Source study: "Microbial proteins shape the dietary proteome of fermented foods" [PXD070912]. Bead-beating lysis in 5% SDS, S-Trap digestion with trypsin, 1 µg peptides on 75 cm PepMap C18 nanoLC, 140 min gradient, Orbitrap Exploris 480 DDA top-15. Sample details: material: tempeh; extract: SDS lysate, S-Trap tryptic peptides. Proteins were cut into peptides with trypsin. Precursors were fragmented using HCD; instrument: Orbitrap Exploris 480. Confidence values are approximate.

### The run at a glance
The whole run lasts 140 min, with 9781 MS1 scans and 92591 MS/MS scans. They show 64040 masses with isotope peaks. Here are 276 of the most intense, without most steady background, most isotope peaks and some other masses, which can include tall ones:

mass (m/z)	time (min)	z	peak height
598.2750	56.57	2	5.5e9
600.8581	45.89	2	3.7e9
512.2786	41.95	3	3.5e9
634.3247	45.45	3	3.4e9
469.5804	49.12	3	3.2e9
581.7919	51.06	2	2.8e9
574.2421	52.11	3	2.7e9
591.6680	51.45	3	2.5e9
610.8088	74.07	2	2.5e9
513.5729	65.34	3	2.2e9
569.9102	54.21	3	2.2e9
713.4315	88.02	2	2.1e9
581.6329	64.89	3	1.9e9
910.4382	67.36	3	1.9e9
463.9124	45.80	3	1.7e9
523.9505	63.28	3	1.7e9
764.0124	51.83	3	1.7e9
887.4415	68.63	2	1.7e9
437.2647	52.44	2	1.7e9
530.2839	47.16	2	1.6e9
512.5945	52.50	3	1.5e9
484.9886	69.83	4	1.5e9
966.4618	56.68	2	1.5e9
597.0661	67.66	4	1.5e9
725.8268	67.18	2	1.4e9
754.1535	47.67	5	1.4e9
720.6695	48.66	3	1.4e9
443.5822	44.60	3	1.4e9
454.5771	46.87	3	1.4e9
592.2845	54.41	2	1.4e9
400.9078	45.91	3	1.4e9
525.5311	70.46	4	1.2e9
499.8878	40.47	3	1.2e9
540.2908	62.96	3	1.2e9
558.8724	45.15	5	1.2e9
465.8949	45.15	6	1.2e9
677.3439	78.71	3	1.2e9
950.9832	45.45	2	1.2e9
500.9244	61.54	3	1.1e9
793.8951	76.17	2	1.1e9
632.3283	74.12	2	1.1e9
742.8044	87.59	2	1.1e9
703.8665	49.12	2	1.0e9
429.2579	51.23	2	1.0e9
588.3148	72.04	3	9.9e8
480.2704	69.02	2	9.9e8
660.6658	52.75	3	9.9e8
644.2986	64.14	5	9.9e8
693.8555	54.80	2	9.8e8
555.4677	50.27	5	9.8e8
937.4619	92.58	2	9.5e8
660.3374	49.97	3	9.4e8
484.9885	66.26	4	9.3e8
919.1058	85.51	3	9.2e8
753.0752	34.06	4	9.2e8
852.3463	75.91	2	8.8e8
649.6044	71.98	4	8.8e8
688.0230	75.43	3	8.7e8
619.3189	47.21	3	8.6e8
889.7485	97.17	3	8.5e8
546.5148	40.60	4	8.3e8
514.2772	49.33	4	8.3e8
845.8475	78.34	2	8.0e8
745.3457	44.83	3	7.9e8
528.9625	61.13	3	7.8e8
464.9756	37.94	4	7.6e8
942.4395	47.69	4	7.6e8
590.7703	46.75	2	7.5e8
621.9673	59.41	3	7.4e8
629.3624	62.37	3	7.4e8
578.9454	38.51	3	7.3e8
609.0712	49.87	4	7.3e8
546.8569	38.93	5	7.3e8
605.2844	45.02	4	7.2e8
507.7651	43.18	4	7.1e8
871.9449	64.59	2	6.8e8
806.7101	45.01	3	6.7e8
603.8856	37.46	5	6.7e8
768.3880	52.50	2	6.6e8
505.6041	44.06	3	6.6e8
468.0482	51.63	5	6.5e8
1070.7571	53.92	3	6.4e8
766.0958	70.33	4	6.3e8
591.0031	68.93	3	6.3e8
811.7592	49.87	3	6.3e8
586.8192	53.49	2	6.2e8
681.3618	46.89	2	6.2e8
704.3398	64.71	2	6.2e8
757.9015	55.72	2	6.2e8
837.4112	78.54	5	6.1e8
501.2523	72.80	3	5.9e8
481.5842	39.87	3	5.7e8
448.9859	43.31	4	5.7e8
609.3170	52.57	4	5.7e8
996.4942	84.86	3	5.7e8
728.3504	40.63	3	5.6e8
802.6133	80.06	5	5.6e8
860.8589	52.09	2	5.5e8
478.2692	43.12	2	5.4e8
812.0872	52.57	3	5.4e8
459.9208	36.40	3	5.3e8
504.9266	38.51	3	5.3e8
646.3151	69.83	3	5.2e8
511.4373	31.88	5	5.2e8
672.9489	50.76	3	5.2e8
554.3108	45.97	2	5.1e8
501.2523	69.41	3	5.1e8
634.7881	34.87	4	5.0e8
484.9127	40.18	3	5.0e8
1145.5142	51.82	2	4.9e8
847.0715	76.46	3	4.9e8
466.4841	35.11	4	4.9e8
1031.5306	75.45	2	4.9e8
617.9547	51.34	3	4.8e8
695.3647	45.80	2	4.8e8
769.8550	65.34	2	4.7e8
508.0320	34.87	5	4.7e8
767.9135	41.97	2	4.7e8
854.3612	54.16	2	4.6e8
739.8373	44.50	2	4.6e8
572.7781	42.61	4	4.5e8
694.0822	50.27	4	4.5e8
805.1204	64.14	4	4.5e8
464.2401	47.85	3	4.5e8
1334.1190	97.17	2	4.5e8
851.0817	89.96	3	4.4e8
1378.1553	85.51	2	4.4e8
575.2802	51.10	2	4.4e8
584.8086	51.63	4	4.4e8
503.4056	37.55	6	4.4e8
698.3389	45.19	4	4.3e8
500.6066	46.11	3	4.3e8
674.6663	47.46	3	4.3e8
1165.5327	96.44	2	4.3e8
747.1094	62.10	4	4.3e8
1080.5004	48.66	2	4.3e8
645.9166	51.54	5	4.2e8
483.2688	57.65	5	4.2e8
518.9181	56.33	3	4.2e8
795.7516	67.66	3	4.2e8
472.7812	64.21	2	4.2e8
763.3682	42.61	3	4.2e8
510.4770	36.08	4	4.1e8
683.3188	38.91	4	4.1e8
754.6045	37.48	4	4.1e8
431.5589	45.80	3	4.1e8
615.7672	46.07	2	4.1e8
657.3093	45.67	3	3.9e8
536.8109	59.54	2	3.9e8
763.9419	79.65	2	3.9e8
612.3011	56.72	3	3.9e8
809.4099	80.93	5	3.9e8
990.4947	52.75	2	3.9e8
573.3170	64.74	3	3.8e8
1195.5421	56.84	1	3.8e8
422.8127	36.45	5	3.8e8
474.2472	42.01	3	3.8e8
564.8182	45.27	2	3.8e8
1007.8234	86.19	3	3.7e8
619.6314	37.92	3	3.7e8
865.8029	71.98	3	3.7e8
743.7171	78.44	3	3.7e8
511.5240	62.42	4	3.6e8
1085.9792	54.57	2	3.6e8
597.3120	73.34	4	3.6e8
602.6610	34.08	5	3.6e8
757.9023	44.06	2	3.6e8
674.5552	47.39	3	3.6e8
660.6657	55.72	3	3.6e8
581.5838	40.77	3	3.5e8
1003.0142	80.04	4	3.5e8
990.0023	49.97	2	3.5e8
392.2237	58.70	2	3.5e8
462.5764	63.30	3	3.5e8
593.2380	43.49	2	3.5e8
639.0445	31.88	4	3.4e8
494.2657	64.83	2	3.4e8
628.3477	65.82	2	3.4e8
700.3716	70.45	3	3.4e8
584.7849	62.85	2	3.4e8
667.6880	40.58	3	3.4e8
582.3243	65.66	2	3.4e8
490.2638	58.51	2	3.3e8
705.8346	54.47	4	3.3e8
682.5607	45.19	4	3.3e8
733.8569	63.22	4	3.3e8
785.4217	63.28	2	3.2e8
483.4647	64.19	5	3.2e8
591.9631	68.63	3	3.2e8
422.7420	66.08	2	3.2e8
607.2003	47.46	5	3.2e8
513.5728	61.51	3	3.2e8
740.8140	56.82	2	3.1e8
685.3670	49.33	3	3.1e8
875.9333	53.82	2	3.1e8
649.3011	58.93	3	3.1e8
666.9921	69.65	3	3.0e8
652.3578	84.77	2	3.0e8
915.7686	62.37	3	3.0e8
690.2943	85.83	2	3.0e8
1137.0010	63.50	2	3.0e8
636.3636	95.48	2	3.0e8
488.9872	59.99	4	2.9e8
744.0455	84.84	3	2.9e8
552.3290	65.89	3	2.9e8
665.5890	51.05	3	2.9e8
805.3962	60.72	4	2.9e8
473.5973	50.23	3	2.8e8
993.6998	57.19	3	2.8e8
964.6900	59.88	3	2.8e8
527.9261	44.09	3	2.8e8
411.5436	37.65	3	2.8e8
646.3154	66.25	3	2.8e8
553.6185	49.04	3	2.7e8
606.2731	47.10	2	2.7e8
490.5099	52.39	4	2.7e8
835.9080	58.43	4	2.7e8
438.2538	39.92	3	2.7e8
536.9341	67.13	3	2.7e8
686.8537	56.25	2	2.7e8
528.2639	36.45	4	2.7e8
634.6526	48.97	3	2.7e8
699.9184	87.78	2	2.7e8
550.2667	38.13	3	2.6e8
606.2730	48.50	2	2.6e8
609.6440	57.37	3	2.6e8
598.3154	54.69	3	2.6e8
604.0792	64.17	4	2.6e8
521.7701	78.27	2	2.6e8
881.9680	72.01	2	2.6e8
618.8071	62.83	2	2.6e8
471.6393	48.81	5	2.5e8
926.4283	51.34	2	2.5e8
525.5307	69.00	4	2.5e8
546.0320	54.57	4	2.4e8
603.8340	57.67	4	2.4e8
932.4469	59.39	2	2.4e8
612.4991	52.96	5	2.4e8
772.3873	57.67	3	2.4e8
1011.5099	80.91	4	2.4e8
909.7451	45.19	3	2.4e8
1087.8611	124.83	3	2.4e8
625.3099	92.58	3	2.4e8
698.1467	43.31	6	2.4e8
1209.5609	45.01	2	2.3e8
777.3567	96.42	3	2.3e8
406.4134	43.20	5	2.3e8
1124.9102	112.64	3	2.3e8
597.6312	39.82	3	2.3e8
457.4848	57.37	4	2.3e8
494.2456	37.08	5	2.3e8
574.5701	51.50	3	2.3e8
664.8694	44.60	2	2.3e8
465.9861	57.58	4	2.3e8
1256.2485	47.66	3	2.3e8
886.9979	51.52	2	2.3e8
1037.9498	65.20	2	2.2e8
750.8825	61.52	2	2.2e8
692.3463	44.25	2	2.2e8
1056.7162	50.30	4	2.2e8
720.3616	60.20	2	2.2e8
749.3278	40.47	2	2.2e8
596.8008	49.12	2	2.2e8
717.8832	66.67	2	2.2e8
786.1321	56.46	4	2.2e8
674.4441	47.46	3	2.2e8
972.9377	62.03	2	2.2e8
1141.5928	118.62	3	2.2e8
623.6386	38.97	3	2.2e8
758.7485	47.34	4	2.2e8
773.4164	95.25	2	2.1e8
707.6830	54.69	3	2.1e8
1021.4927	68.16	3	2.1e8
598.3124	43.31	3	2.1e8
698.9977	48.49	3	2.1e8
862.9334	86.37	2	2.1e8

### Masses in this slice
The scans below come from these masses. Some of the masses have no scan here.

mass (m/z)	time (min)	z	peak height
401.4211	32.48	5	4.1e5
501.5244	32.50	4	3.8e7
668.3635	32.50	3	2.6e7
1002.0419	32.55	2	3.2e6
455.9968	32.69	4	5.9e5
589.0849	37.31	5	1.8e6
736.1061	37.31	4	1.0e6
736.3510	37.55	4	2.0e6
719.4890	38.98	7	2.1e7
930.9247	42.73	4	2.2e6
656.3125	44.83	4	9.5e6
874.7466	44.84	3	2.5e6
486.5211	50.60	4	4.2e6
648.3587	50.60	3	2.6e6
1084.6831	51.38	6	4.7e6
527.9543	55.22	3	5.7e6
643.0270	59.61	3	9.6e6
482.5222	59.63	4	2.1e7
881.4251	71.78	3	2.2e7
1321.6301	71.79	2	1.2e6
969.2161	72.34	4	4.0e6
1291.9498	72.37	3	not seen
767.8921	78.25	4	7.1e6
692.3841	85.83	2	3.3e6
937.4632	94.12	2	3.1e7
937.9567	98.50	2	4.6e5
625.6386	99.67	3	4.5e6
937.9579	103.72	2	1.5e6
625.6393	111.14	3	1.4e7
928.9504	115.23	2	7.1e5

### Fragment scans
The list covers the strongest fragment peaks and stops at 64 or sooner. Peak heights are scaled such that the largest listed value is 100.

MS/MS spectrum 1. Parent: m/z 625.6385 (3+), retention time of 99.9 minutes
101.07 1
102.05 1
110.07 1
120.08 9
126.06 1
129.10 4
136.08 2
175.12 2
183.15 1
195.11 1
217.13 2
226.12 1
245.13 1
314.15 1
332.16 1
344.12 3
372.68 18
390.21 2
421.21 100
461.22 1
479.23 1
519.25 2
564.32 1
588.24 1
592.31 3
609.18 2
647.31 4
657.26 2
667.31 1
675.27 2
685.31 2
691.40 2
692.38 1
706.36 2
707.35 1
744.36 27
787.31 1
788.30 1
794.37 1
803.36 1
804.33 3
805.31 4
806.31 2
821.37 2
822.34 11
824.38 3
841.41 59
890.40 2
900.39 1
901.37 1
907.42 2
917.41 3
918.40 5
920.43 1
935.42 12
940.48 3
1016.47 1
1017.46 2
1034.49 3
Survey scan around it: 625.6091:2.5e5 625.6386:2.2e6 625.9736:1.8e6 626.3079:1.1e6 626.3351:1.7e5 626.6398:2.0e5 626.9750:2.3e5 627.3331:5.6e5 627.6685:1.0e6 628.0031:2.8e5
Candidate: NN[Deamidated]NPFSFLVPPQESQR
Confidence: tentative, 45%
Also possible: N[Deamidated]NNPFSFLVPPQESQR [speculative, 25%]; NNN[Deamidated]PFSFLVPPQESQR [speculative, 25%]
The site of the modification is ambiguous.
Fragment assignments (top candidate):
  101.07 imm(Q)
  102.05 imm(E)
  120.08 imm(F)
  175.12 y1
  195.11 int PP
  217.13 int PF-28
  226.12 int PQ
  245.13 int PF
  314.15 int PFS-18
  332.16 int PFS
  344.12 b3
  372.68 y6^2+
  390.21 y3
  421.21 y7^2+
  479.23 int PFSF
  519.25 y4
  588.24 b5
  592.31 y10-17^2+
  647.31 y5
  657.26 b6-18
  667.31 int PPQESQ
  675.27 b6
  744.36 y6
  804.33 b7-18
  805.31 b7-17
  822.34 b7
  824.38 y7-17
  841.41 y7
  917.41 b8-18
  918.40 b8-17
  935.42 b8
  940.48 y8
  1016.47 b9-18
  1017.46 b9-17
  1034.49 b9

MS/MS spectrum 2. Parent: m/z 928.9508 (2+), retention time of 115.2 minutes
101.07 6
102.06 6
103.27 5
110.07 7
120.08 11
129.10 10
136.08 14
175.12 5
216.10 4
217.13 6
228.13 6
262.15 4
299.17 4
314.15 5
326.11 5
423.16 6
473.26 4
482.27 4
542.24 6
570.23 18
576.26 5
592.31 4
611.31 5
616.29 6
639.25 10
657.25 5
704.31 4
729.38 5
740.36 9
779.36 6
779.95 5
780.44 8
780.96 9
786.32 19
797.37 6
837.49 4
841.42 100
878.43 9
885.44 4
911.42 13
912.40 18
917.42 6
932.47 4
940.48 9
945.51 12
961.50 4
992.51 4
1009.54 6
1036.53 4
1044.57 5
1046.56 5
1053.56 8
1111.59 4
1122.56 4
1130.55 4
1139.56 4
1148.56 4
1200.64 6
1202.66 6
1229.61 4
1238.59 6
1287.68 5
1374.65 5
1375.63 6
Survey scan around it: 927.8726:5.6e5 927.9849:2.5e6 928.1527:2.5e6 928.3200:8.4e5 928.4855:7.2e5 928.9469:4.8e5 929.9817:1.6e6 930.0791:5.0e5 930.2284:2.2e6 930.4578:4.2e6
Candidate: N[Ammonia-loss]NNPFSFLVPPQESQR
Confidence: speculative, 25%
Also possible: NN[Ammonia-loss]NPFSFLVPPQESQR [speculative, 25%]; NNN[Ammonia-loss]PFSFLVPPQESQR [speculative, 25%]
The site of the modification is ambiguous.
Fragment assignments (top candidate):
  101.07 imm(Q)
  102.06 imm(E)
  120.08 imm(F)
  175.12 y1
  216.10 int SQ
  326.11 b3
  423.16 b4
  542.24 a5
  570.23 b5
  592.31 y10-17^2+
  639.25 b6-18
  657.25 b6
  786.32 b7-18
  841.42 y7
  917.42 b8
  940.48 y8
  1036.53 y9-17
  1053.56 y9
  1200.64 y10
  1287.68 y11

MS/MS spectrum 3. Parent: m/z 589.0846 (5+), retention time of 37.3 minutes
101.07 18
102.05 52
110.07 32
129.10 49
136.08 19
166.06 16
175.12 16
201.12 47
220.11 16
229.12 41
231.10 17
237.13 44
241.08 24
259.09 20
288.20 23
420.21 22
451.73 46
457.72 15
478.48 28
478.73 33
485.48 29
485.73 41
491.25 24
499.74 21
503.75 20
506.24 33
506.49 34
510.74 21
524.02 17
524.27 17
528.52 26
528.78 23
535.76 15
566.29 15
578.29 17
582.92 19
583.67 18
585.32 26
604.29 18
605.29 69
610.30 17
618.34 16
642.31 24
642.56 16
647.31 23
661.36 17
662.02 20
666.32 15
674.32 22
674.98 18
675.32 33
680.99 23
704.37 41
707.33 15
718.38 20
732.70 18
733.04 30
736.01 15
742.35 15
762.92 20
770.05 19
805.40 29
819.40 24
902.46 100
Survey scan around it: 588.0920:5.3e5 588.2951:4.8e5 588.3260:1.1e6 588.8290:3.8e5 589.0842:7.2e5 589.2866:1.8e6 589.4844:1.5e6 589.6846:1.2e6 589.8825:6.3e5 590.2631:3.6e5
Candidate: VHTTTHETVVTTHNHN[Deamidated]QTPSINASGEK
Confidence: speculative, 35%
Also possible: VHTTTHETVVTTHN[Deamidated]HNQTPSINASGEK [speculative, 30%]; VHTTTHETVVTTHNHNQ[Deamidated]TPSINASGEK [speculative, 10%]
The site of the modification is ambiguous.
Fragment assignments (top candidate):
  101.07 imm(Q)
  102.05 imm(E)
  110.07 imm(H)
  129.10 y1-18
  237.13 b2
  420.21 y4
  451.73 y9^2+
  491.25 y5
  503.75 b9^2+
  604.29 b16^3+
  605.29 y6
  718.38 y7
  805.40 y8
  902.46 y9

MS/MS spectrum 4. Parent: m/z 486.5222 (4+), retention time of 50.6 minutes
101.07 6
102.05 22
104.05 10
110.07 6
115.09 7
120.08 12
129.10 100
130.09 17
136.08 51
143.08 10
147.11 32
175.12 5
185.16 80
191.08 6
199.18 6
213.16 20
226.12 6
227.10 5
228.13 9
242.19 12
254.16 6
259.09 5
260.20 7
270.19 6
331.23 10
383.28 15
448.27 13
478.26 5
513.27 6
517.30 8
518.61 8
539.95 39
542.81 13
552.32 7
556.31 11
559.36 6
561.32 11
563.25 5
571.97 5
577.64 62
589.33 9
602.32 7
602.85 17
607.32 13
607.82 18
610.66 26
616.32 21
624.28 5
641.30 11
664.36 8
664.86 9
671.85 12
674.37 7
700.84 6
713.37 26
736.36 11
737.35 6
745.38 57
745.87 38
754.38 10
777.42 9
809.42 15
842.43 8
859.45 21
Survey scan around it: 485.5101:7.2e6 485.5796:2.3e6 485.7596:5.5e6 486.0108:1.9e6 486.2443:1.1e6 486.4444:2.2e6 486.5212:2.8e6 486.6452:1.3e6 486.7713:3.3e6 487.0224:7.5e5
Candidate: LVIKM[Oxidation]EESRPGAVADALK
Confidence: firm, 99%
Fragment assignments:
  102.05 imm(E)
  104.05 imm(M)
  129.10 y1-18
  130.09 y1-17
  147.11 y1
  185.16 a2
  213.16 b2
  226.12 int PGA
  228.13 int GAV
  242.19 y2-18
  254.16 int RP
  259.09 int EE
  260.20 y2
  331.23 y3
  517.30 y5
  539.95 y15^3+
  542.81 y11^2+
  577.64 y16^3+
  610.66 y17^3+
  664.36 b12^2+
  664.86 b12^2+ isotope
  671.85 y13^2+
  736.36 y14-18^2+
  777.42 y15-64^2+
  809.42 y15^2+
  859.45 b7

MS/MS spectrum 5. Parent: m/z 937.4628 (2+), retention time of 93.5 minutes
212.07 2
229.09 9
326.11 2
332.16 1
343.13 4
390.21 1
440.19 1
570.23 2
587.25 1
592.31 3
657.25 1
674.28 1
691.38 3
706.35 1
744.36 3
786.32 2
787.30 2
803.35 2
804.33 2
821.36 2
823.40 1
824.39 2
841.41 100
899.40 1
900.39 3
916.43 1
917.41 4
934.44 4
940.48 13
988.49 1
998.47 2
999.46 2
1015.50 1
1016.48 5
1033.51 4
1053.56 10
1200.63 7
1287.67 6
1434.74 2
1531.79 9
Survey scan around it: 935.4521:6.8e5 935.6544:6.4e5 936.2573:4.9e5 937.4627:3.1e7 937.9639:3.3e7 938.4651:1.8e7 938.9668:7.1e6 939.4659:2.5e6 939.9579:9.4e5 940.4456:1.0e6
Candidate: NNNPFSFLVPPQESQR
Confidence: firm, 99%
Fragment assignments:
  212.07 b2-17
  229.09 b2
  326.11 b3-17
  332.16 int PFS
  343.13 b3
  390.21 y3
  440.19 b4
  570.23 b5-17
  587.25 b5
  592.31 y10-17^2+
  691.38 int PFSFLV
  744.36 y6
  804.33 b7-17
  821.36 b7
  823.40 y7-18
  824.39 y7-17
  841.41 y7
  916.43 b8-18
  917.41 b8-17
  934.44 b8
  940.48 y8
  1015.50 b9-18
  1016.48 b9-17
  1033.51 b9
  1053.56 y9
  1200.63 y10
  1287.67 y11
  1434.74 y12
  1531.79 y13

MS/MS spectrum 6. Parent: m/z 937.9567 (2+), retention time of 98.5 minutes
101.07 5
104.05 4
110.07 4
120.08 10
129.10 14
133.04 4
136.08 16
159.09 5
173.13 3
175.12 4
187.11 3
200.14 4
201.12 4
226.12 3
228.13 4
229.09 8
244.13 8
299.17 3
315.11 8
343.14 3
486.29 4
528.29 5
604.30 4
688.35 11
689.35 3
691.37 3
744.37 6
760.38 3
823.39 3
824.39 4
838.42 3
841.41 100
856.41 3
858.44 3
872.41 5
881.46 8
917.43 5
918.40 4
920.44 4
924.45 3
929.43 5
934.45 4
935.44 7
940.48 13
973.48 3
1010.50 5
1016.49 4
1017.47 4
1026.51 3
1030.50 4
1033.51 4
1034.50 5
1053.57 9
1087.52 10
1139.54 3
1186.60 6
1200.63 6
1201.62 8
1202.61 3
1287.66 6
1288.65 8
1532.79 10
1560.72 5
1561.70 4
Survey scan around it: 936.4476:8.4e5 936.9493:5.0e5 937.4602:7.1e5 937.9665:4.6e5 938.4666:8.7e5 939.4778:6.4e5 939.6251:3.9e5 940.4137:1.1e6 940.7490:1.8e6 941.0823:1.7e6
Candidate: not identified

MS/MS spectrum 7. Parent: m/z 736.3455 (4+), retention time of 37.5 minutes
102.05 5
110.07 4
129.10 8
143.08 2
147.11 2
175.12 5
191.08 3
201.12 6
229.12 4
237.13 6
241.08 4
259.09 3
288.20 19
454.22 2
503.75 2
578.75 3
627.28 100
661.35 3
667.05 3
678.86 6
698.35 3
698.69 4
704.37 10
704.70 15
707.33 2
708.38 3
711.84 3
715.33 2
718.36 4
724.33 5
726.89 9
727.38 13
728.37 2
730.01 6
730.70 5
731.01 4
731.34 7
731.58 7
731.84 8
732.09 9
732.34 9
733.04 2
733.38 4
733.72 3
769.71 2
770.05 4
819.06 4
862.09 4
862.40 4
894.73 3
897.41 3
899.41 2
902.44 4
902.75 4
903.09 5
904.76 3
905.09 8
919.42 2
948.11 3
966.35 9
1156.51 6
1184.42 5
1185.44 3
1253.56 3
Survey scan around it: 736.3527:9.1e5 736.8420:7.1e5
Candidate: unassigned

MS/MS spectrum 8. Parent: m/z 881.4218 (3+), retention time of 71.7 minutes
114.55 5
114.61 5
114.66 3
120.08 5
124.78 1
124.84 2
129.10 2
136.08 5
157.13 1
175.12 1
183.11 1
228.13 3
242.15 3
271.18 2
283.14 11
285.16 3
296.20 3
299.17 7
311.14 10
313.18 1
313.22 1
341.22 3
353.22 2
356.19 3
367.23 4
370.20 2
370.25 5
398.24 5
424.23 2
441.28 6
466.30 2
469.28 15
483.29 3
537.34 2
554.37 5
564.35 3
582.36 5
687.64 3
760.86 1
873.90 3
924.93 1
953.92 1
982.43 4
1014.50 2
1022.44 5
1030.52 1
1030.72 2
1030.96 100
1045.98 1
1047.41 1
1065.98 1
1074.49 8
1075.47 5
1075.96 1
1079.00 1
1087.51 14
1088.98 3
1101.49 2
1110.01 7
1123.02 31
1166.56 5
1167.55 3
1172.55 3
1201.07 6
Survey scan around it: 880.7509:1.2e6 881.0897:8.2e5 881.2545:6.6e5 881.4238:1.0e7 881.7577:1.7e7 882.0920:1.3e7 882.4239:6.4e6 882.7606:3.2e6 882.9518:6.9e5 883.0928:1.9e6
Candidate: GALGVAIPGC[Carbamidomethyl]PETFEEPQEQSNRR
Confidence: good, 90%
Fragment assignments:
  120.08 imm(F)
  175.12 y1
  228.13 int GVA
  242.15 b3
  271.18 a4
  299.17 b4
  341.22 int ALGV
  398.24 b5
  441.28 a6
  469.28 b6
  554.37 a7
  564.35 b7-18
  582.36 b7
  760.86 y12^2+
  873.90 y14^2+
  953.92 y15^2+
  982.43 y16^2+
  1014.50 y8
  1022.44 y17-17^2+
  1030.96 y17^2+
  1087.51 y18^2+
  1123.02 y19^2+
  1172.55 y20^2+
  1201.07 y21^2+

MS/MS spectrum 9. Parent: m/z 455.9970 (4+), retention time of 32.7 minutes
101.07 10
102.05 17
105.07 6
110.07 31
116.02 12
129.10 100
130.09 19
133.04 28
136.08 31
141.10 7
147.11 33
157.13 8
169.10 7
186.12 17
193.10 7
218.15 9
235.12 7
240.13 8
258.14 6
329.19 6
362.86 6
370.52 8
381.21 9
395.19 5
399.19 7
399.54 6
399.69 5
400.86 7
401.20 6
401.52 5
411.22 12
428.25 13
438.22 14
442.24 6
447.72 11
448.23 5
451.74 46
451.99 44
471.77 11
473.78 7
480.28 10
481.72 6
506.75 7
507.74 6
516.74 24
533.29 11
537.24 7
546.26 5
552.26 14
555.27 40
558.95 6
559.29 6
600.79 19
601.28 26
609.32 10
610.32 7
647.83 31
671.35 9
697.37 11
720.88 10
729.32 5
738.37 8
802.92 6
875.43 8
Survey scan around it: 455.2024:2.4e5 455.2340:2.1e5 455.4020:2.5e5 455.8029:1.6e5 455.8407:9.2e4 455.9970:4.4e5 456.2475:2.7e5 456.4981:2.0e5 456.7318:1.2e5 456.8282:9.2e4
Candidate: KEAVVGKPHHEEVYAK
Confidence: firm, 99%
Fragment assignments:
  102.05 imm(E)
  110.07 imm(H)
  129.10 y1-18
  130.09 y1-17
  136.08 imm(Y)
  147.11 y1
  186.12 int GK
  218.15 y2
  235.12 int PH
  240.13 b2-18
  258.14 b2
  329.19 b3
  370.52 y9^3+
  381.21 y3
  411.22 b4-17
  428.25 b4
  438.22 y7^2+
  451.74 precursor-17^4+
  451.99 precursor-17^4+ isotope
  473.78 b9^2+
  480.28 y4
  506.75 y8^2+
  546.26 y9-18^2+
  555.27 y9^2+
  558.95 b15^3+
  609.32 y5
  610.32 y10-18^2+
  647.83 y11^2+
  671.35 b12^2+
  697.37 y12^2+
  720.88 b13^2+
  738.37 y6
  875.43 y7

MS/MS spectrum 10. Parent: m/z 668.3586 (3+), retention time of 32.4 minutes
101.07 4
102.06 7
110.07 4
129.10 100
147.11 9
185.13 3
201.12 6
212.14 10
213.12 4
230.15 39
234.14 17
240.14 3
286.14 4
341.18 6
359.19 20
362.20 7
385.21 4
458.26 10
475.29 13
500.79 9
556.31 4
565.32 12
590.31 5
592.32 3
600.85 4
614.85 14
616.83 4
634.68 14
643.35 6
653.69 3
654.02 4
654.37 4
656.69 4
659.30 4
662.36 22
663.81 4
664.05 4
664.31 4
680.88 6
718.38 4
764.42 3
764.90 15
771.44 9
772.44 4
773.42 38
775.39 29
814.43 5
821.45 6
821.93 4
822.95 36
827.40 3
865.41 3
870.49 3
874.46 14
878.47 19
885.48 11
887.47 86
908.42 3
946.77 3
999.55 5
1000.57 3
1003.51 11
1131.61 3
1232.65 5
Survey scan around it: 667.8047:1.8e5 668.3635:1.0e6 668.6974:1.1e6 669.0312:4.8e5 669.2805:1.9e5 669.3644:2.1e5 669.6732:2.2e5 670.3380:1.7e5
Candidate: TKEVGQKTKEVGQDIQSK
Confidence: good, 90%
Fragment assignments:
  101.07 imm(Q)
  102.06 imm(E)
  129.10 y1-18
  147.11 y1
  212.14 b2-18
  213.12 b2-17
  230.15 b2
  234.14 y2
  286.14 int EVG
  341.18 b3-18
  359.19 b3
  362.20 y3
  458.26 b4
  475.29 y4
  500.79 b9^2+
  556.31 b10-18^2+
  565.32 b10^2+
  590.31 y5
  614.85 b11^2+
  616.83 y11^2+
  634.68 y17^3+
  643.35 b6
  662.36 precursor-18^3+
  680.88 y12^2+
  718.38 y6
  764.42 y14-18^2+
  764.90 b14^2+
  771.44 b7
  773.42 y14^2+
  775.39 y7
  814.43 y15-17^2+
  821.45 b15^2+
  822.95 y15^2+
  874.46 y8
  878.47 y16-18^2+
  885.48 b16^2+
  887.47 y16^2+
  1000.57 b9
  1003.51 y9
  1131.61 y10
  1232.65 y11

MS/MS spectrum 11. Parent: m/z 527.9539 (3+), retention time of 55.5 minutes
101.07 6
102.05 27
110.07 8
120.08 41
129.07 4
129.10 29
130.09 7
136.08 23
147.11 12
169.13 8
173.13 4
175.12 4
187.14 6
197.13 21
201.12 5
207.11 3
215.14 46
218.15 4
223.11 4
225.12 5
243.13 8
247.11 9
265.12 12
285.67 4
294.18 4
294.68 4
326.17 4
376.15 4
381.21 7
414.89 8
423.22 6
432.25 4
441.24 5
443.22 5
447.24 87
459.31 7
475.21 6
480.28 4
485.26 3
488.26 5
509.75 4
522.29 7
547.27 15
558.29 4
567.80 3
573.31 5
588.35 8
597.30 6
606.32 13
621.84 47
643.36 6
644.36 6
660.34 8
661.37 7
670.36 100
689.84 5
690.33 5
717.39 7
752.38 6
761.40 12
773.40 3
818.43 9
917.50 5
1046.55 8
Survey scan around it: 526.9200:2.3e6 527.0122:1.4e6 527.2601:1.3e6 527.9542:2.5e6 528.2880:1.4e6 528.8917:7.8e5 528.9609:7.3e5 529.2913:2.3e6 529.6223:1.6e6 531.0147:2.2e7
Candidate: ELPPVEVTEEGVRK
Confidence: firm, 99%
Fragment assignments:
  102.05 a1
  129.10 y1-18
  130.09 y1-17
  147.11 y1
  169.13 int PV-28
  173.13 int VT-28
  197.13 int PV
  201.12 int VT
  215.14 a2
  225.12 b2-18
  243.13 b2
  285.67 y5-18^2+
  294.18 int PPV
  294.68 y5^2+
  326.17 int PVE
  414.89 y11^3+
  423.22 int PPVE
  447.24 y12^3+
  459.31 y4
  522.29 int PPVEV
  573.31 y10^2+
  588.35 y5
  621.84 y11^2+
  670.36 y12^2+
  717.39 y6
  818.43 y7
  917.50 y8
  1046.55 y9

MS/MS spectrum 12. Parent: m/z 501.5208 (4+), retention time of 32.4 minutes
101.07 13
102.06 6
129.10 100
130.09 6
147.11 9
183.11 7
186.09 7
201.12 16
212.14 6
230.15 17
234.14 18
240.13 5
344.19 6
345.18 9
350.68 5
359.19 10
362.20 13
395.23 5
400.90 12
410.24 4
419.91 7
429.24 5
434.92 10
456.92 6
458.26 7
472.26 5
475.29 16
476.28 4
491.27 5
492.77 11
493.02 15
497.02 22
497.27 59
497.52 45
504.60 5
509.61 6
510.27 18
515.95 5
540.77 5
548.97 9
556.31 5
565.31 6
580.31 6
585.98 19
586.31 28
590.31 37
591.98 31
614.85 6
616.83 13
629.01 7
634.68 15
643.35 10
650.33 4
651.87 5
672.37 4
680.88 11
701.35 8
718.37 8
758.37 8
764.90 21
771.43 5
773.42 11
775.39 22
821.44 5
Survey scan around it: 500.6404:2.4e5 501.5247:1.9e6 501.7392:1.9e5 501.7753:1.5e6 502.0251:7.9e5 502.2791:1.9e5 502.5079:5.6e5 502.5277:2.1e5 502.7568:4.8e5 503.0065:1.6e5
The same neutral mass as scan 10, at another charge and at about the same time. Shared peaks include scan 10's y4, y5, y6, y7, y11^2+, y12^2+, y14^2+ and y17^3+.
Candidate: TKEVGQKTKEVGQDIQSK
Confidence: good, 90%
Fragment assignments:
  101.07 imm(Q)
  102.06 imm(E)
  129.10 y1-18
  130.09 y1-17
  147.11 y1
  186.09 int GQ
  212.14 b2-18
  230.15 b2
  234.14 y2
  344.19 y3-18
  345.18 y3-17
  350.68 y6-18^2+
  359.19 b3
  362.20 y3
  410.24 b11^3+
  429.24 b12^3+
  458.26 b4
  475.29 y4
  497.02 precursor-18^4+
  497.27 precursor-17^4+
  497.52 precursor-17^4+ isotope
  510.27 b14^3+
  515.95 y14^3+
  548.97 y15^3+
  556.31 b10-18^2+
  565.31 b10^2+
  590.31 y5
  591.98 y16^3+
  614.85 b11^2+
  616.83 y11^2+
  634.68 y17^3+
  672.37 y12-17^2+
  680.88 y12^2+
  701.35 y6-17
  718.37 y6
  758.37 y7-17
  764.90 b14^2+
  771.43 b7
  773.42 y14^2+
  775.39 y7
  821.44 b15^2+

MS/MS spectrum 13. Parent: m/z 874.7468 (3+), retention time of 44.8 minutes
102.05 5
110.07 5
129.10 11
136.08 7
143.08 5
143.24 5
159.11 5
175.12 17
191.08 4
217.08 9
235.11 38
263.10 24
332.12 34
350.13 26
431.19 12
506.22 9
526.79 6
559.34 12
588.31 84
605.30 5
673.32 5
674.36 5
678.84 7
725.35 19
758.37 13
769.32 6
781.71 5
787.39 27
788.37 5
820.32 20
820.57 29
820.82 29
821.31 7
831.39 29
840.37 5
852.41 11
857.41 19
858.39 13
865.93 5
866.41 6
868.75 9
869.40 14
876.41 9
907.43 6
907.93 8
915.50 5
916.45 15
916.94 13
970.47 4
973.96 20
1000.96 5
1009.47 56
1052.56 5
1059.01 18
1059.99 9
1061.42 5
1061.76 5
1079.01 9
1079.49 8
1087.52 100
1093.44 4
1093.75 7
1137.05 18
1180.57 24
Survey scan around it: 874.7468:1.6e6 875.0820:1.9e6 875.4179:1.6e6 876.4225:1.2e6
Candidate: DFSVGVADQHQQEEHQLDQQKR
Confidence: firm, 99%
Fragment assignments:
  102.05 imm(E)
  110.07 imm(H)
  175.12 y1
  235.11 a2
  263.10 b2
  332.12 b3-18
  350.13 b3
  431.19 b4-18
  506.22 b5
  526.79 y8^2+
  559.34 y4
  674.36 y5
  758.37 y19^3+
  787.39 y20^3+
  852.41 y13^2+
  868.75 precursor-18^3+
  907.93 y14-17^2+
  915.50 y7
  916.45 y14^2+
  973.96 y15^2+
  1000.96 y16-17^2+
  1009.47 y16^2+
  1052.56 y8
  1059.01 y17^2+
  1079.01 y18-17^2+
  1087.52 y18^2+
  1137.05 y19^2+
  1180.57 y20^2+

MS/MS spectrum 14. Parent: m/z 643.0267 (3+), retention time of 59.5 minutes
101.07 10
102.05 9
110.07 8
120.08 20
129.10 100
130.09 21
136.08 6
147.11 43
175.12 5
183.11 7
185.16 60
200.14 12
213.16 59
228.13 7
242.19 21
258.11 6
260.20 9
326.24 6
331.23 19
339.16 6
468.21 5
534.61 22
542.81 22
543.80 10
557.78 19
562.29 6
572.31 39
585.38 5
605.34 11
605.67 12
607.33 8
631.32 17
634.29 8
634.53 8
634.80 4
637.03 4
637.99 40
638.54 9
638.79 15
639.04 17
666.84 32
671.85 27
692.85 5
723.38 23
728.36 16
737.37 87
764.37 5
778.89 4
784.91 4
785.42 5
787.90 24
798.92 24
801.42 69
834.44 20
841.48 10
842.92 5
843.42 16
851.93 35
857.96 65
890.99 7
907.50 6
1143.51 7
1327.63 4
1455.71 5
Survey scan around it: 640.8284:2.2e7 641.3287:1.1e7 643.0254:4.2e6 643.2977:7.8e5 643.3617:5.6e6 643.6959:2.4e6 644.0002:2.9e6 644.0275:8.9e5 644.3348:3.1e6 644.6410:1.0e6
Relative to scan 4, the neutral mass is about 16.00 Da lighter. Recurring here: that scan's b2, y1, y2, y3, y11^2+ and y13^2+. Shifted by that mass, divided by the ion's charge: that scan's y15^2+ to 801.42, y15^3+ to 534.61, y16^3+ to 572.31.
Candidate: LVIKMEESRPGAVADALK
Confidence: firm, 99%
Fragment assignments:
  102.05 imm(E)
  129.10 y1-18
  130.09 y1-17
  147.11 y1
  185.16 a2
  213.16 b2
  228.13 int GAV
  242.19 y2-18
  258.11 int ADA
  260.20 y2
  326.24 b3
  331.23 y3
  534.61 y15^3+
  542.81 y11^2+
  543.80 b9^2+
  572.31 y16^3+
  585.38 b5
  607.33 y12^2+
  637.03 precursor-18^3+
  671.85 y13^2+
  728.36 y14-18^2+
  737.37 y14^2+
  798.92 b15^2+
  801.42 y15^2+
  834.44 b16^2+
  841.48 y9
  857.96 y16^2+
  890.99 b17^2+
  907.50 y17^2+

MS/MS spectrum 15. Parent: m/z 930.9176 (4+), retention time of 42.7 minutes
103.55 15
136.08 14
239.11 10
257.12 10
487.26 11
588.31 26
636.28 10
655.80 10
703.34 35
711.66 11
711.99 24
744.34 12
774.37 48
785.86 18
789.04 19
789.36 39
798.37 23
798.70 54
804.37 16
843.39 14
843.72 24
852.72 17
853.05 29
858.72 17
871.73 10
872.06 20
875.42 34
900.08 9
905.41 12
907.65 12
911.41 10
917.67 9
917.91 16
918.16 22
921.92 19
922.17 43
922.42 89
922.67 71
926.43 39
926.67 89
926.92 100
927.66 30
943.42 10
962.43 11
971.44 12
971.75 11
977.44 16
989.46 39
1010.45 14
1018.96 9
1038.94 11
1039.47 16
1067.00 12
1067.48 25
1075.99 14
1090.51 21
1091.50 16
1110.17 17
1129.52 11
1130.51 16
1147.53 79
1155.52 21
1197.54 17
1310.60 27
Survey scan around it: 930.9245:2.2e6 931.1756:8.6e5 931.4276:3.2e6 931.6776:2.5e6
Candidate: QQHGTTGGYAGDTGRQHGNIGGPYYGTNTADTGTGPR
Confidence: good, 90%
Fragment assignments:
  136.08 imm(Y)
  239.11 b2-18
  257.12 b2
  487.26 y5
  588.31 y6
  636.28 b6-17
  655.80 y13^2+
  703.34 y7
  744.34 b15^2+
  774.37 y8
  785.86 y15^2+
  804.37 b24^3+
  858.72 b25^3+
  875.42 y9
  905.41 b18^2+
  911.41 b27^3+
  926.43 precursor-18^4+
  926.67 precursor-17^4+
  926.92 precursor-17^4+ isotope
  962.43 b19^2+
  989.46 y10
  1010.45 b20-17^2+
  1018.96 b20^2+
  1067.48 b22-17^2+
  1075.99 b22^2+
  1090.51 y11
  1129.52 y12-18
  1130.51 y12-17
  1147.53 y12
  1155.52 y35^3+
  1197.54 b24-17^2+
  1310.60 y13

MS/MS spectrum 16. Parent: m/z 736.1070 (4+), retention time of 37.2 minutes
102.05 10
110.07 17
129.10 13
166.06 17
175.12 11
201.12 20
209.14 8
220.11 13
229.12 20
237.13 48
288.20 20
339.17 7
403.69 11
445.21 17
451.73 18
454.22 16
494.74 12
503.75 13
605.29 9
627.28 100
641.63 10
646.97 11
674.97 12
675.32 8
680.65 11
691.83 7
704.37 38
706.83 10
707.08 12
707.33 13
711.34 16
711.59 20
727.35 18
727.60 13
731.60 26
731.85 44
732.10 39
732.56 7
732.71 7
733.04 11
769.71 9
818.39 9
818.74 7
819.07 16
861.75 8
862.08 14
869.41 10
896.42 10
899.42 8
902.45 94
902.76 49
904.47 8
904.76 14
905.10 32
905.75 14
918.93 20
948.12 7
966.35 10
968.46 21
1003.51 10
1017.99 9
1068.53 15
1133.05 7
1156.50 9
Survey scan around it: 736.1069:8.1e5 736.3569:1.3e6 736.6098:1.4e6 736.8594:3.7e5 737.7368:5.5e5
Candidate: VHTTTHETVVTTHN[Deamidated]HNQTPSINASGEK
Confidence: tentative, 55%
Also possible: VHTTTHETVVTTHNHN[Deamidated]QTPSINASGEK [speculative, 25%]; VHTTTHETVVTTHNHNQ[Deamidated]TPSINASGEK [speculative, 5%]
The site of the modification is ambiguous.
Fragment assignments (top candidate):
  102.05 imm(E)
  110.07 imm(H)
  129.10 y1-18
  201.12 int TV
  209.14 a2
  237.13 b2
  339.17 b6^2+
  403.69 b7^2+
  445.21 b8-18^2+
  451.73 y9^2+
  454.22 b8^2+
  494.74 b9-18^2+
  503.75 b9^2+
  605.29 y6
  646.97 b17^3+
  680.65 b18^3+
  691.83 y13^2+
  711.34 y26^4+
  711.59 y26^4+ isotope
  731.60 precursor-18^4+
  731.85 precursor-17^4+
  732.10 precursor-17^4+ isotope
  902.45 y9
  918.93 y17^2+
  948.12 y26^3+
  968.46 y18^2+
  1003.51 y10
  1017.99 y19^2+
  1068.53 y20^2+
  1133.05 y21^2+

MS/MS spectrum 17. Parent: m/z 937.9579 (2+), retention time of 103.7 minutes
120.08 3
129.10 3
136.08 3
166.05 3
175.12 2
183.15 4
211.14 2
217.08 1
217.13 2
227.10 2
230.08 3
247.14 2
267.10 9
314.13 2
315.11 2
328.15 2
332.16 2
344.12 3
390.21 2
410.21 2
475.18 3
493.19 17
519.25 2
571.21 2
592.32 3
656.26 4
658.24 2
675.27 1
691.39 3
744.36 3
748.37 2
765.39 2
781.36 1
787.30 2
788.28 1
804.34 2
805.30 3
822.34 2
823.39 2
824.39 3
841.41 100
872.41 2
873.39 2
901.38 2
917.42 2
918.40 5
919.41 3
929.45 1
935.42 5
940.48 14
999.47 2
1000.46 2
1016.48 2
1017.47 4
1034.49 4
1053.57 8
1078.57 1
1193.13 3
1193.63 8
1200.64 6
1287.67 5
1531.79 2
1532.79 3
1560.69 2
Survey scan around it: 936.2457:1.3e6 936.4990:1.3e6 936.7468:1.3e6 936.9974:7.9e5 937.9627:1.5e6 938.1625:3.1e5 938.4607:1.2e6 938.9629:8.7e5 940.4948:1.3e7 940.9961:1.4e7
Against scan 5, the neutral mass is about 0.99 Da heavier. The peaks in common include scan 5's y3, y6, y7, y8, y9, y10, y11 and y13. Shifted by that mass: scan 5's b2 to 230.08, b3 to 344.12, b7 to 822.34, b8 to 935.42, b9 to 1034.49.
Candidate: NN[Deamidated]NPFSFLVPPQESQR
Confidence: fair, 80%
Also possible: N[Deamidated]NNPFSFLVPPQESQR [speculative, 15%]
The site of the modification is ambiguous.
Fragment assignments (top candidate):
  120.08 imm(F)
  175.12 y1
  217.08 int ES
  230.08 b2
  332.16 int PFS
  344.12 b3
  390.21 y3
  519.25 y4
  571.21 b5-17
  592.32 int PFSFL
  658.24 b6-17
  675.27 b6
  744.36 y6
  822.34 b7
  824.39 y7-17
  841.41 y7
  917.42 b8-18
  918.40 b8-17
  929.45 precursor-17^2+
  935.42 b8
  940.48 y8
  1016.48 b9-18
  1017.47 b9-17
  1034.49 b9
  1053.57 y9
  1200.64 y10
  1287.67 y11
  1531.79 y13
  1532.79 y13 isotope

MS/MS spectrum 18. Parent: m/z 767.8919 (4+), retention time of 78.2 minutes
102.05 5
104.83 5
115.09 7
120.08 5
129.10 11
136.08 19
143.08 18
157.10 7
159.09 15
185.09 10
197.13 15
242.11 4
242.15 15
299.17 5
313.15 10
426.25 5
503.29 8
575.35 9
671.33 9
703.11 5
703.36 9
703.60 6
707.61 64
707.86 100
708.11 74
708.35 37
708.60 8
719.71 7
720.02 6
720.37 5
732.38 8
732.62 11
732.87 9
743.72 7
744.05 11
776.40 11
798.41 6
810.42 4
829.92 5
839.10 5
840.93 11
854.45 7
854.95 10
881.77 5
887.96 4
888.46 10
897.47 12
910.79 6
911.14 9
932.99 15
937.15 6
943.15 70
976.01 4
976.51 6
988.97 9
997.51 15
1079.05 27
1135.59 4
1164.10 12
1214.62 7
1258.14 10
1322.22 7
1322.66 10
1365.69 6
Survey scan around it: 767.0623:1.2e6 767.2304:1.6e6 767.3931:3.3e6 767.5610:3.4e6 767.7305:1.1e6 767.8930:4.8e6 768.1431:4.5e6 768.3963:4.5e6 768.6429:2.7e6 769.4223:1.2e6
Candidate: AAVPSGASTGIYEALELRDGGSDYLGKGVSK
Confidence: firm, 99%
Fragment assignments:
  102.05 imm(E)
  115.09 a2
  129.10 y1-18
  136.08 imm(Y)
  143.08 b2
  242.11 int PSG
  242.15 b3
  313.15 int PSGA
  426.25 y8^2+
  575.35 y6
  707.61 y28^4+
  707.86 y28^4+ isotope
  708.11 y28^4+ 2nd isotope
  719.71 y20^3+
  732.38 y29^4+
  732.62 y29^4+ isotope
  732.87 y29^4+ 2nd isotope
  776.40 y15^2+
  839.10 y24^3+
  840.93 y16^2+
  881.77 y26^3+
  897.47 y17^2+
  910.79 y27^3+
  932.99 y18^2+
  943.15 y28^3+
  997.51 y19^2+
  1079.05 y20^2+
  1135.59 y21^2+
  1164.10 y22^2+
  1214.62 y23^2+
  1258.14 y24^2+
  1365.69 y27^2+

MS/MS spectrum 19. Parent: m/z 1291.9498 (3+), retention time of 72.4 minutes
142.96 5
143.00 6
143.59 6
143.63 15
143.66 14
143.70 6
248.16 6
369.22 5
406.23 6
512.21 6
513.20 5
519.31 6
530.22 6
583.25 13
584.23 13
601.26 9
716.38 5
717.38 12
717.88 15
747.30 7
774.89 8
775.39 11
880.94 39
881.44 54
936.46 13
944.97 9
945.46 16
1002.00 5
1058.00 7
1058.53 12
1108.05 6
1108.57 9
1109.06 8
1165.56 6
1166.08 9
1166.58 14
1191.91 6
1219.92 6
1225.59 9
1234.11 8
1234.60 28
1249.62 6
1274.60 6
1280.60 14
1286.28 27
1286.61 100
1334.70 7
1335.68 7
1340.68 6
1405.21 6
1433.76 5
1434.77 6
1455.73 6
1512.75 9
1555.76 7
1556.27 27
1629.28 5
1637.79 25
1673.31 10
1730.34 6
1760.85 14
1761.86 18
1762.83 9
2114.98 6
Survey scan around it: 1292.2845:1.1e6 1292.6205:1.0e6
Candidate: EATNNAYSNTEVIHDVNIQPDDVSATGEVRDISATK
Confidence: good, 90%
Fragment assignments:
  248.16 y2
  406.23 y4
  512.21 b5-18
  513.20 b5-17
  519.31 y5
  530.22 b5
  583.25 b6-18
  584.23 b6-17
  601.26 b6
  717.38 y14^2+
  717.88 y14^2+ isotope
  747.30 b7-17
  774.89 y15^2+
  775.39 y15^2+ isotope
  880.94 y17^2+
  881.44 y17^2+ isotope
  936.46 y18-17^2+
  944.97 y18^2+
  1058.53 y20^2+
  1108.05 y21^2+
  1165.56 y22^2+
  1225.59 y23-17^2+
  1234.11 y23^2+
  1286.28 precursor-17^3+
  1286.61 precursor-17^3+ isotope
  1334.70 y13
  1433.76 y14
  1434.77 y14 isotope
  1555.76 y29^2+
  1760.85 y17
  1761.86 y17 isotope

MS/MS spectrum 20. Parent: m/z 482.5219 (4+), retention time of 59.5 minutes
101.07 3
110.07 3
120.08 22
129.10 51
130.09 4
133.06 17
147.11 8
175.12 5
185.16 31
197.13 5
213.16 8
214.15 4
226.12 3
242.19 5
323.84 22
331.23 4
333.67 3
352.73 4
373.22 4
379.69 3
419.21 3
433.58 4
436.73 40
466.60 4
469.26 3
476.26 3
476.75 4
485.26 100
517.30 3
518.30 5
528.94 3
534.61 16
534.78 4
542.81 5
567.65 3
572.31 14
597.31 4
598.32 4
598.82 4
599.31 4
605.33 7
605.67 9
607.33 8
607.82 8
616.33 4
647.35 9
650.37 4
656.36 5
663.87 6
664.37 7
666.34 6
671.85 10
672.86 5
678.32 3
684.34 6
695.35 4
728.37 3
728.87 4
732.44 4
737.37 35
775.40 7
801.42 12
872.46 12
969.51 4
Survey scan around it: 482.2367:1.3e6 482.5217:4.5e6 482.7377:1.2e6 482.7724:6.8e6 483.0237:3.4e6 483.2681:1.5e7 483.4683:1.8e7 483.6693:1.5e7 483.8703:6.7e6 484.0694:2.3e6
The same neutral mass as scan 14, in a different charge state and at about the same time. Shared peaks include that scan's y3, y11^2+, y12^2+, y13^2+, y14^2+, y15^2+, y15^3+ and y16^3+.
Candidate: LVIKMEESRPGAVADALK
Confidence: firm, 99%
Fragment assignments:
  129.10 y1-18
  130.09 y1-17
  147.11 y1
  185.16 a2
  213.16 b2
  226.12 int PGA
  242.19 y2-18
  331.23 y3
  373.22 int IKM
  517.30 y5
  534.61 y15^3+
  542.81 y11^2+
  572.31 y16^3+
  598.32 y12-18^2+
  598.82 y12-17^2+
  599.31 y12-17^2+ isotope
  605.33 y17^3+
  605.67 y17^3+ isotope
  607.33 y12^2+
  607.82 y12^2+ isotope
  647.35 b12-18^2+
  656.36 b12^2+
  671.85 y13^2+
  728.37 y14-18^2+
  728.87 y14-18^2+ isotope
  737.37 y14^2+
  801.42 y15^2+
Probably co-isolated: QIKNNNPFKFLVPPQESQKR [z=5] - y1 175.12, y4 518.30, y6 775.40, y7 872.46, y8 969.51

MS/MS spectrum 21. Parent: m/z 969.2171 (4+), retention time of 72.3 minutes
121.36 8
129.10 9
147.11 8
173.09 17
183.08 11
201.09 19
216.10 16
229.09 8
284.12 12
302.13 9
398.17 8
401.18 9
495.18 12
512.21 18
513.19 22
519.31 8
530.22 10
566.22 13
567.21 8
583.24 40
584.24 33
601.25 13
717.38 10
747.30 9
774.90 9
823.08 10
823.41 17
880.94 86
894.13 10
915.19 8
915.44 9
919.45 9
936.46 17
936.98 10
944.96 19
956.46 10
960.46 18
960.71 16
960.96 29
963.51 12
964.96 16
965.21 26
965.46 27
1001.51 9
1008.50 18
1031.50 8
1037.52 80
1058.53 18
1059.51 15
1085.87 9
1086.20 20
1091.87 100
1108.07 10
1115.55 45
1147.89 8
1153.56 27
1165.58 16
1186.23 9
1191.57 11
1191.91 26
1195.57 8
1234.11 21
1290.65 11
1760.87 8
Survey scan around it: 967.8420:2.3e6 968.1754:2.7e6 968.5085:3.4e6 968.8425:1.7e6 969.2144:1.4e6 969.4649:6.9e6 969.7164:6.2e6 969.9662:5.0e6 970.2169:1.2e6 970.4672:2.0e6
Same neutral mass as scan 19, in a different charge state and at about the same time. The peaks in common include scan 19's y15^2+, y17, y17^2+, y18^2+, y20^2+, y21^2+, y22^2+ and y23^2+.
Candidate: EATNNAYSNTEVIHDVNIQPDDVSATGEVRDISATK
Confidence: firm, 99%
Fragment assignments:
  129.10 y1-18
  147.11 y1
  173.09 a2
  183.08 b2-18
  201.09 b2
  216.10 int TN
  229.09 int NN
  284.12 b3-18
  302.13 b3
  398.17 b4-18
  401.18 int ATNN
  512.21 b5-18
  513.19 b5-17
  519.31 y5
  530.22 b5
  583.24 b6-18
  584.24 b6-17
  601.25 b6
  717.38 y14^2+
  747.30 b7-17
  774.90 y15^2+
  823.08 y23^3+
  823.41 y16-18^2+
  880.94 y17^2+
  936.46 y18-17^2+
  944.96 y18^2+
  964.96 precursor-17^4+
  965.21 precursor-17^4+ isotope
  965.46 precursor-17^4+ 2nd isotope
  1001.51 y19^2+
  1008.50 y28^3+
  1037.52 y29^3+
  1058.53 y20^2+
  1091.87 y30^3+
  1108.07 y21^2+
  1115.55 y31^3+
  1153.56 y32^3+
  1165.58 y22^2+
  1191.57 y33^3+
  1191.91 y33^3+ isotope
  1234.11 y23^2+
  1290.65 y24^2+
  1760.87 y17

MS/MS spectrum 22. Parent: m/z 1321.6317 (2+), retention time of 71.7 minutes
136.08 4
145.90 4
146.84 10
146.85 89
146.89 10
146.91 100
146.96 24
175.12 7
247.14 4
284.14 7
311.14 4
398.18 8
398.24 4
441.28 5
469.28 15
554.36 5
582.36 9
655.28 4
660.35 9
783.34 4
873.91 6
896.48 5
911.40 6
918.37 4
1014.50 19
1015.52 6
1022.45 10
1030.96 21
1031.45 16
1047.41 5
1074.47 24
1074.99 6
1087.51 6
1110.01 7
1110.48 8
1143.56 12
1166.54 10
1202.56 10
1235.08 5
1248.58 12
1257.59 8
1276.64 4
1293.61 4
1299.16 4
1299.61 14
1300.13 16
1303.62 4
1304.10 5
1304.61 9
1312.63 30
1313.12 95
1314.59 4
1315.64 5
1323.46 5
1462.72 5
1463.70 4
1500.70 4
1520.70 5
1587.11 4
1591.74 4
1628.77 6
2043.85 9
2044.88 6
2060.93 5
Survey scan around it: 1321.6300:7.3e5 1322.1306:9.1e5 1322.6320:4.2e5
The same neutral mass as scan 8, in a different charge state and at about the same time. Recurring here: scan 8's b5, b6, b7, y1, y8, y14^2+, y17^2+ and y18^2+.
Candidate: GALGVAIPGC[Carbamidomethyl]PETFEEPQEQSNRR
Confidence: good, 90%
Fragment assignments:
  175.12 y1
  398.24 b5
  441.28 a6
  469.28 b6
  554.36 a7
  582.36 b7
  660.35 y5
  873.91 y14^2+
  896.48 b10
  1014.50 y8
  1022.45 y17-17^2+
  1030.96 y17^2+
  1087.51 y18^2+
  1143.56 y9
  1248.58 y22-18^2+
  1257.59 y22^2+
  1312.63 precursor-18^2+
  1313.12 precursor-17^2+
  1520.70 y12
  1628.77 b16
  2043.85 y17-17
  2060.93 y17

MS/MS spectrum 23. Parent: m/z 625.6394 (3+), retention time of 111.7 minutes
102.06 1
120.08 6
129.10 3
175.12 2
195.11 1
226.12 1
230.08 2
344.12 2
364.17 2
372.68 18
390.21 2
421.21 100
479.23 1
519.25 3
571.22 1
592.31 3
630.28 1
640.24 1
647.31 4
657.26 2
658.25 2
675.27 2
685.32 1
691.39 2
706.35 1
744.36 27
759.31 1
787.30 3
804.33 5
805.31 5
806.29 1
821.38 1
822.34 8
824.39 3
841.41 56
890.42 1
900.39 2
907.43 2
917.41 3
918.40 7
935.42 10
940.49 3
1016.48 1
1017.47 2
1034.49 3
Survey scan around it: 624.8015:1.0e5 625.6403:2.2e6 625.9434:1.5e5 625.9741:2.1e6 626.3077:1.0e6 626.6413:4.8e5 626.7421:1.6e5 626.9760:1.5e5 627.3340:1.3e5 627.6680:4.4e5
Against scan 5, this peptide measures about 0.99 Da heavier. Shared peaks include scan 5's y3, y6, y7 and y8. Moved by the same mass: that scan's b2 to 230.08, b3 to 344.12, b7 to 822.34, b8 to 935.42, b9 to 1034.49.
Candidate: NN[Deamidated]NPFSFLVPPQESQR
Confidence: fair, 75%
Also possible: N[Deamidated]NNPFSFLVPPQESQR [speculative, 20%]
The site of the modification is ambiguous.
Fragment assignments (top candidate):
  102.06 imm(E)
  120.08 imm(F)
  175.12 y1
  195.11 int PP
  226.12 int PQ
  230.08 b2
  344.12 b3
  364.17 y6-17^2+
  372.68 y6^2+
  390.21 y3
  421.21 y7^2+
  479.23 int PFSF
  519.25 y4
  571.22 b5-17
  592.31 y10-17^2+
  630.28 y5-17
  647.31 y5
  657.26 b6-18
  658.25 b6-17
  675.27 b6
  744.36 y6
  804.33 b7-18
  805.31 b7-17
  822.34 b7
  824.39 y7-17
  841.41 y7
  907.43 a8
  917.41 b8-18
  918.40 b8-17
  935.42 b8
  940.49 y8
  1016.48 b9-18
  1017.47 b9-17
  1034.49 b9

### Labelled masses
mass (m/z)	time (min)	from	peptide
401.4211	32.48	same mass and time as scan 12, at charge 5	TKEVGQKTKEVGQDIQSK
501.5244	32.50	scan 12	TKEVGQKTKEVGQDIQSK
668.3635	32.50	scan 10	TKEVGQKTKEVGQDIQSK
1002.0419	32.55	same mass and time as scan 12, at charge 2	TKEVGQKTKEVGQDIQSK
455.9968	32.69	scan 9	KEAVVGKPHHEEVYAK
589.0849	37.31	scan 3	VHTTTHETVVTTHNHN[Deamidated]QTPSINASGEK (only a guess)
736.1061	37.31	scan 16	VHTTTHETVVTTHN[Deamidated]HNQTPSINASGEK (site uncertain)
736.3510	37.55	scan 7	unknown
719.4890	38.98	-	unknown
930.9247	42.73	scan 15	QQHGTTGGYAGDTGRQHGNIGGPYYGTNTADTGTGPR
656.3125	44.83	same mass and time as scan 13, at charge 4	DFSVGVADQHQQEEHQLDQQKR
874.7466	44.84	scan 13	DFSVGVADQHQQEEHQLDQQKR
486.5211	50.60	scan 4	LVIKM[Oxidation]EESRPGAVADALK
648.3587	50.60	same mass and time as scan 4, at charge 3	LVIKM[Oxidation]EESRPGAVADALK
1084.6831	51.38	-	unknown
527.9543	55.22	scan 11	ELPPVEVTEEGVRK
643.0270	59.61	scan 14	LVIKMEESRPGAVADALK
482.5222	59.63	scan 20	LVIKMEESRPGAVADALK
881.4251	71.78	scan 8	GALGVAIPGC[Carbamidomethyl]PETFEEPQEQSNRR
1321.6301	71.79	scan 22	GALGVAIPGC[Carbamidomethyl]PETFEEPQEQSNRR
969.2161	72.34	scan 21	EATNNAYSNTEVIHDVNIQPDDVSATGEVRDISATK
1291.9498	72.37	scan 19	EATNNAYSNTEVIHDVNIQPDDVSATGEVRDISATK
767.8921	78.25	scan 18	AAVPSGASTGIYEALELRDGGSDYLGKGVSK
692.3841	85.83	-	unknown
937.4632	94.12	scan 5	NNNPFSFLVPPQESQR
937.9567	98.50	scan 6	unknown
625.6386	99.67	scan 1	NN[Deamidated]NPFSFLVPPQESQR (site uncertain)
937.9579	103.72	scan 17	NN[Deamidated]NPFSFLVPPQESQR (site uncertain)
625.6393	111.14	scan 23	NN[Deamidated]NPFSFLVPPQESQR (site uncertain)
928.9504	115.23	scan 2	N[Ammonia-loss]NNPFSFLVPPQESQR (only a guess)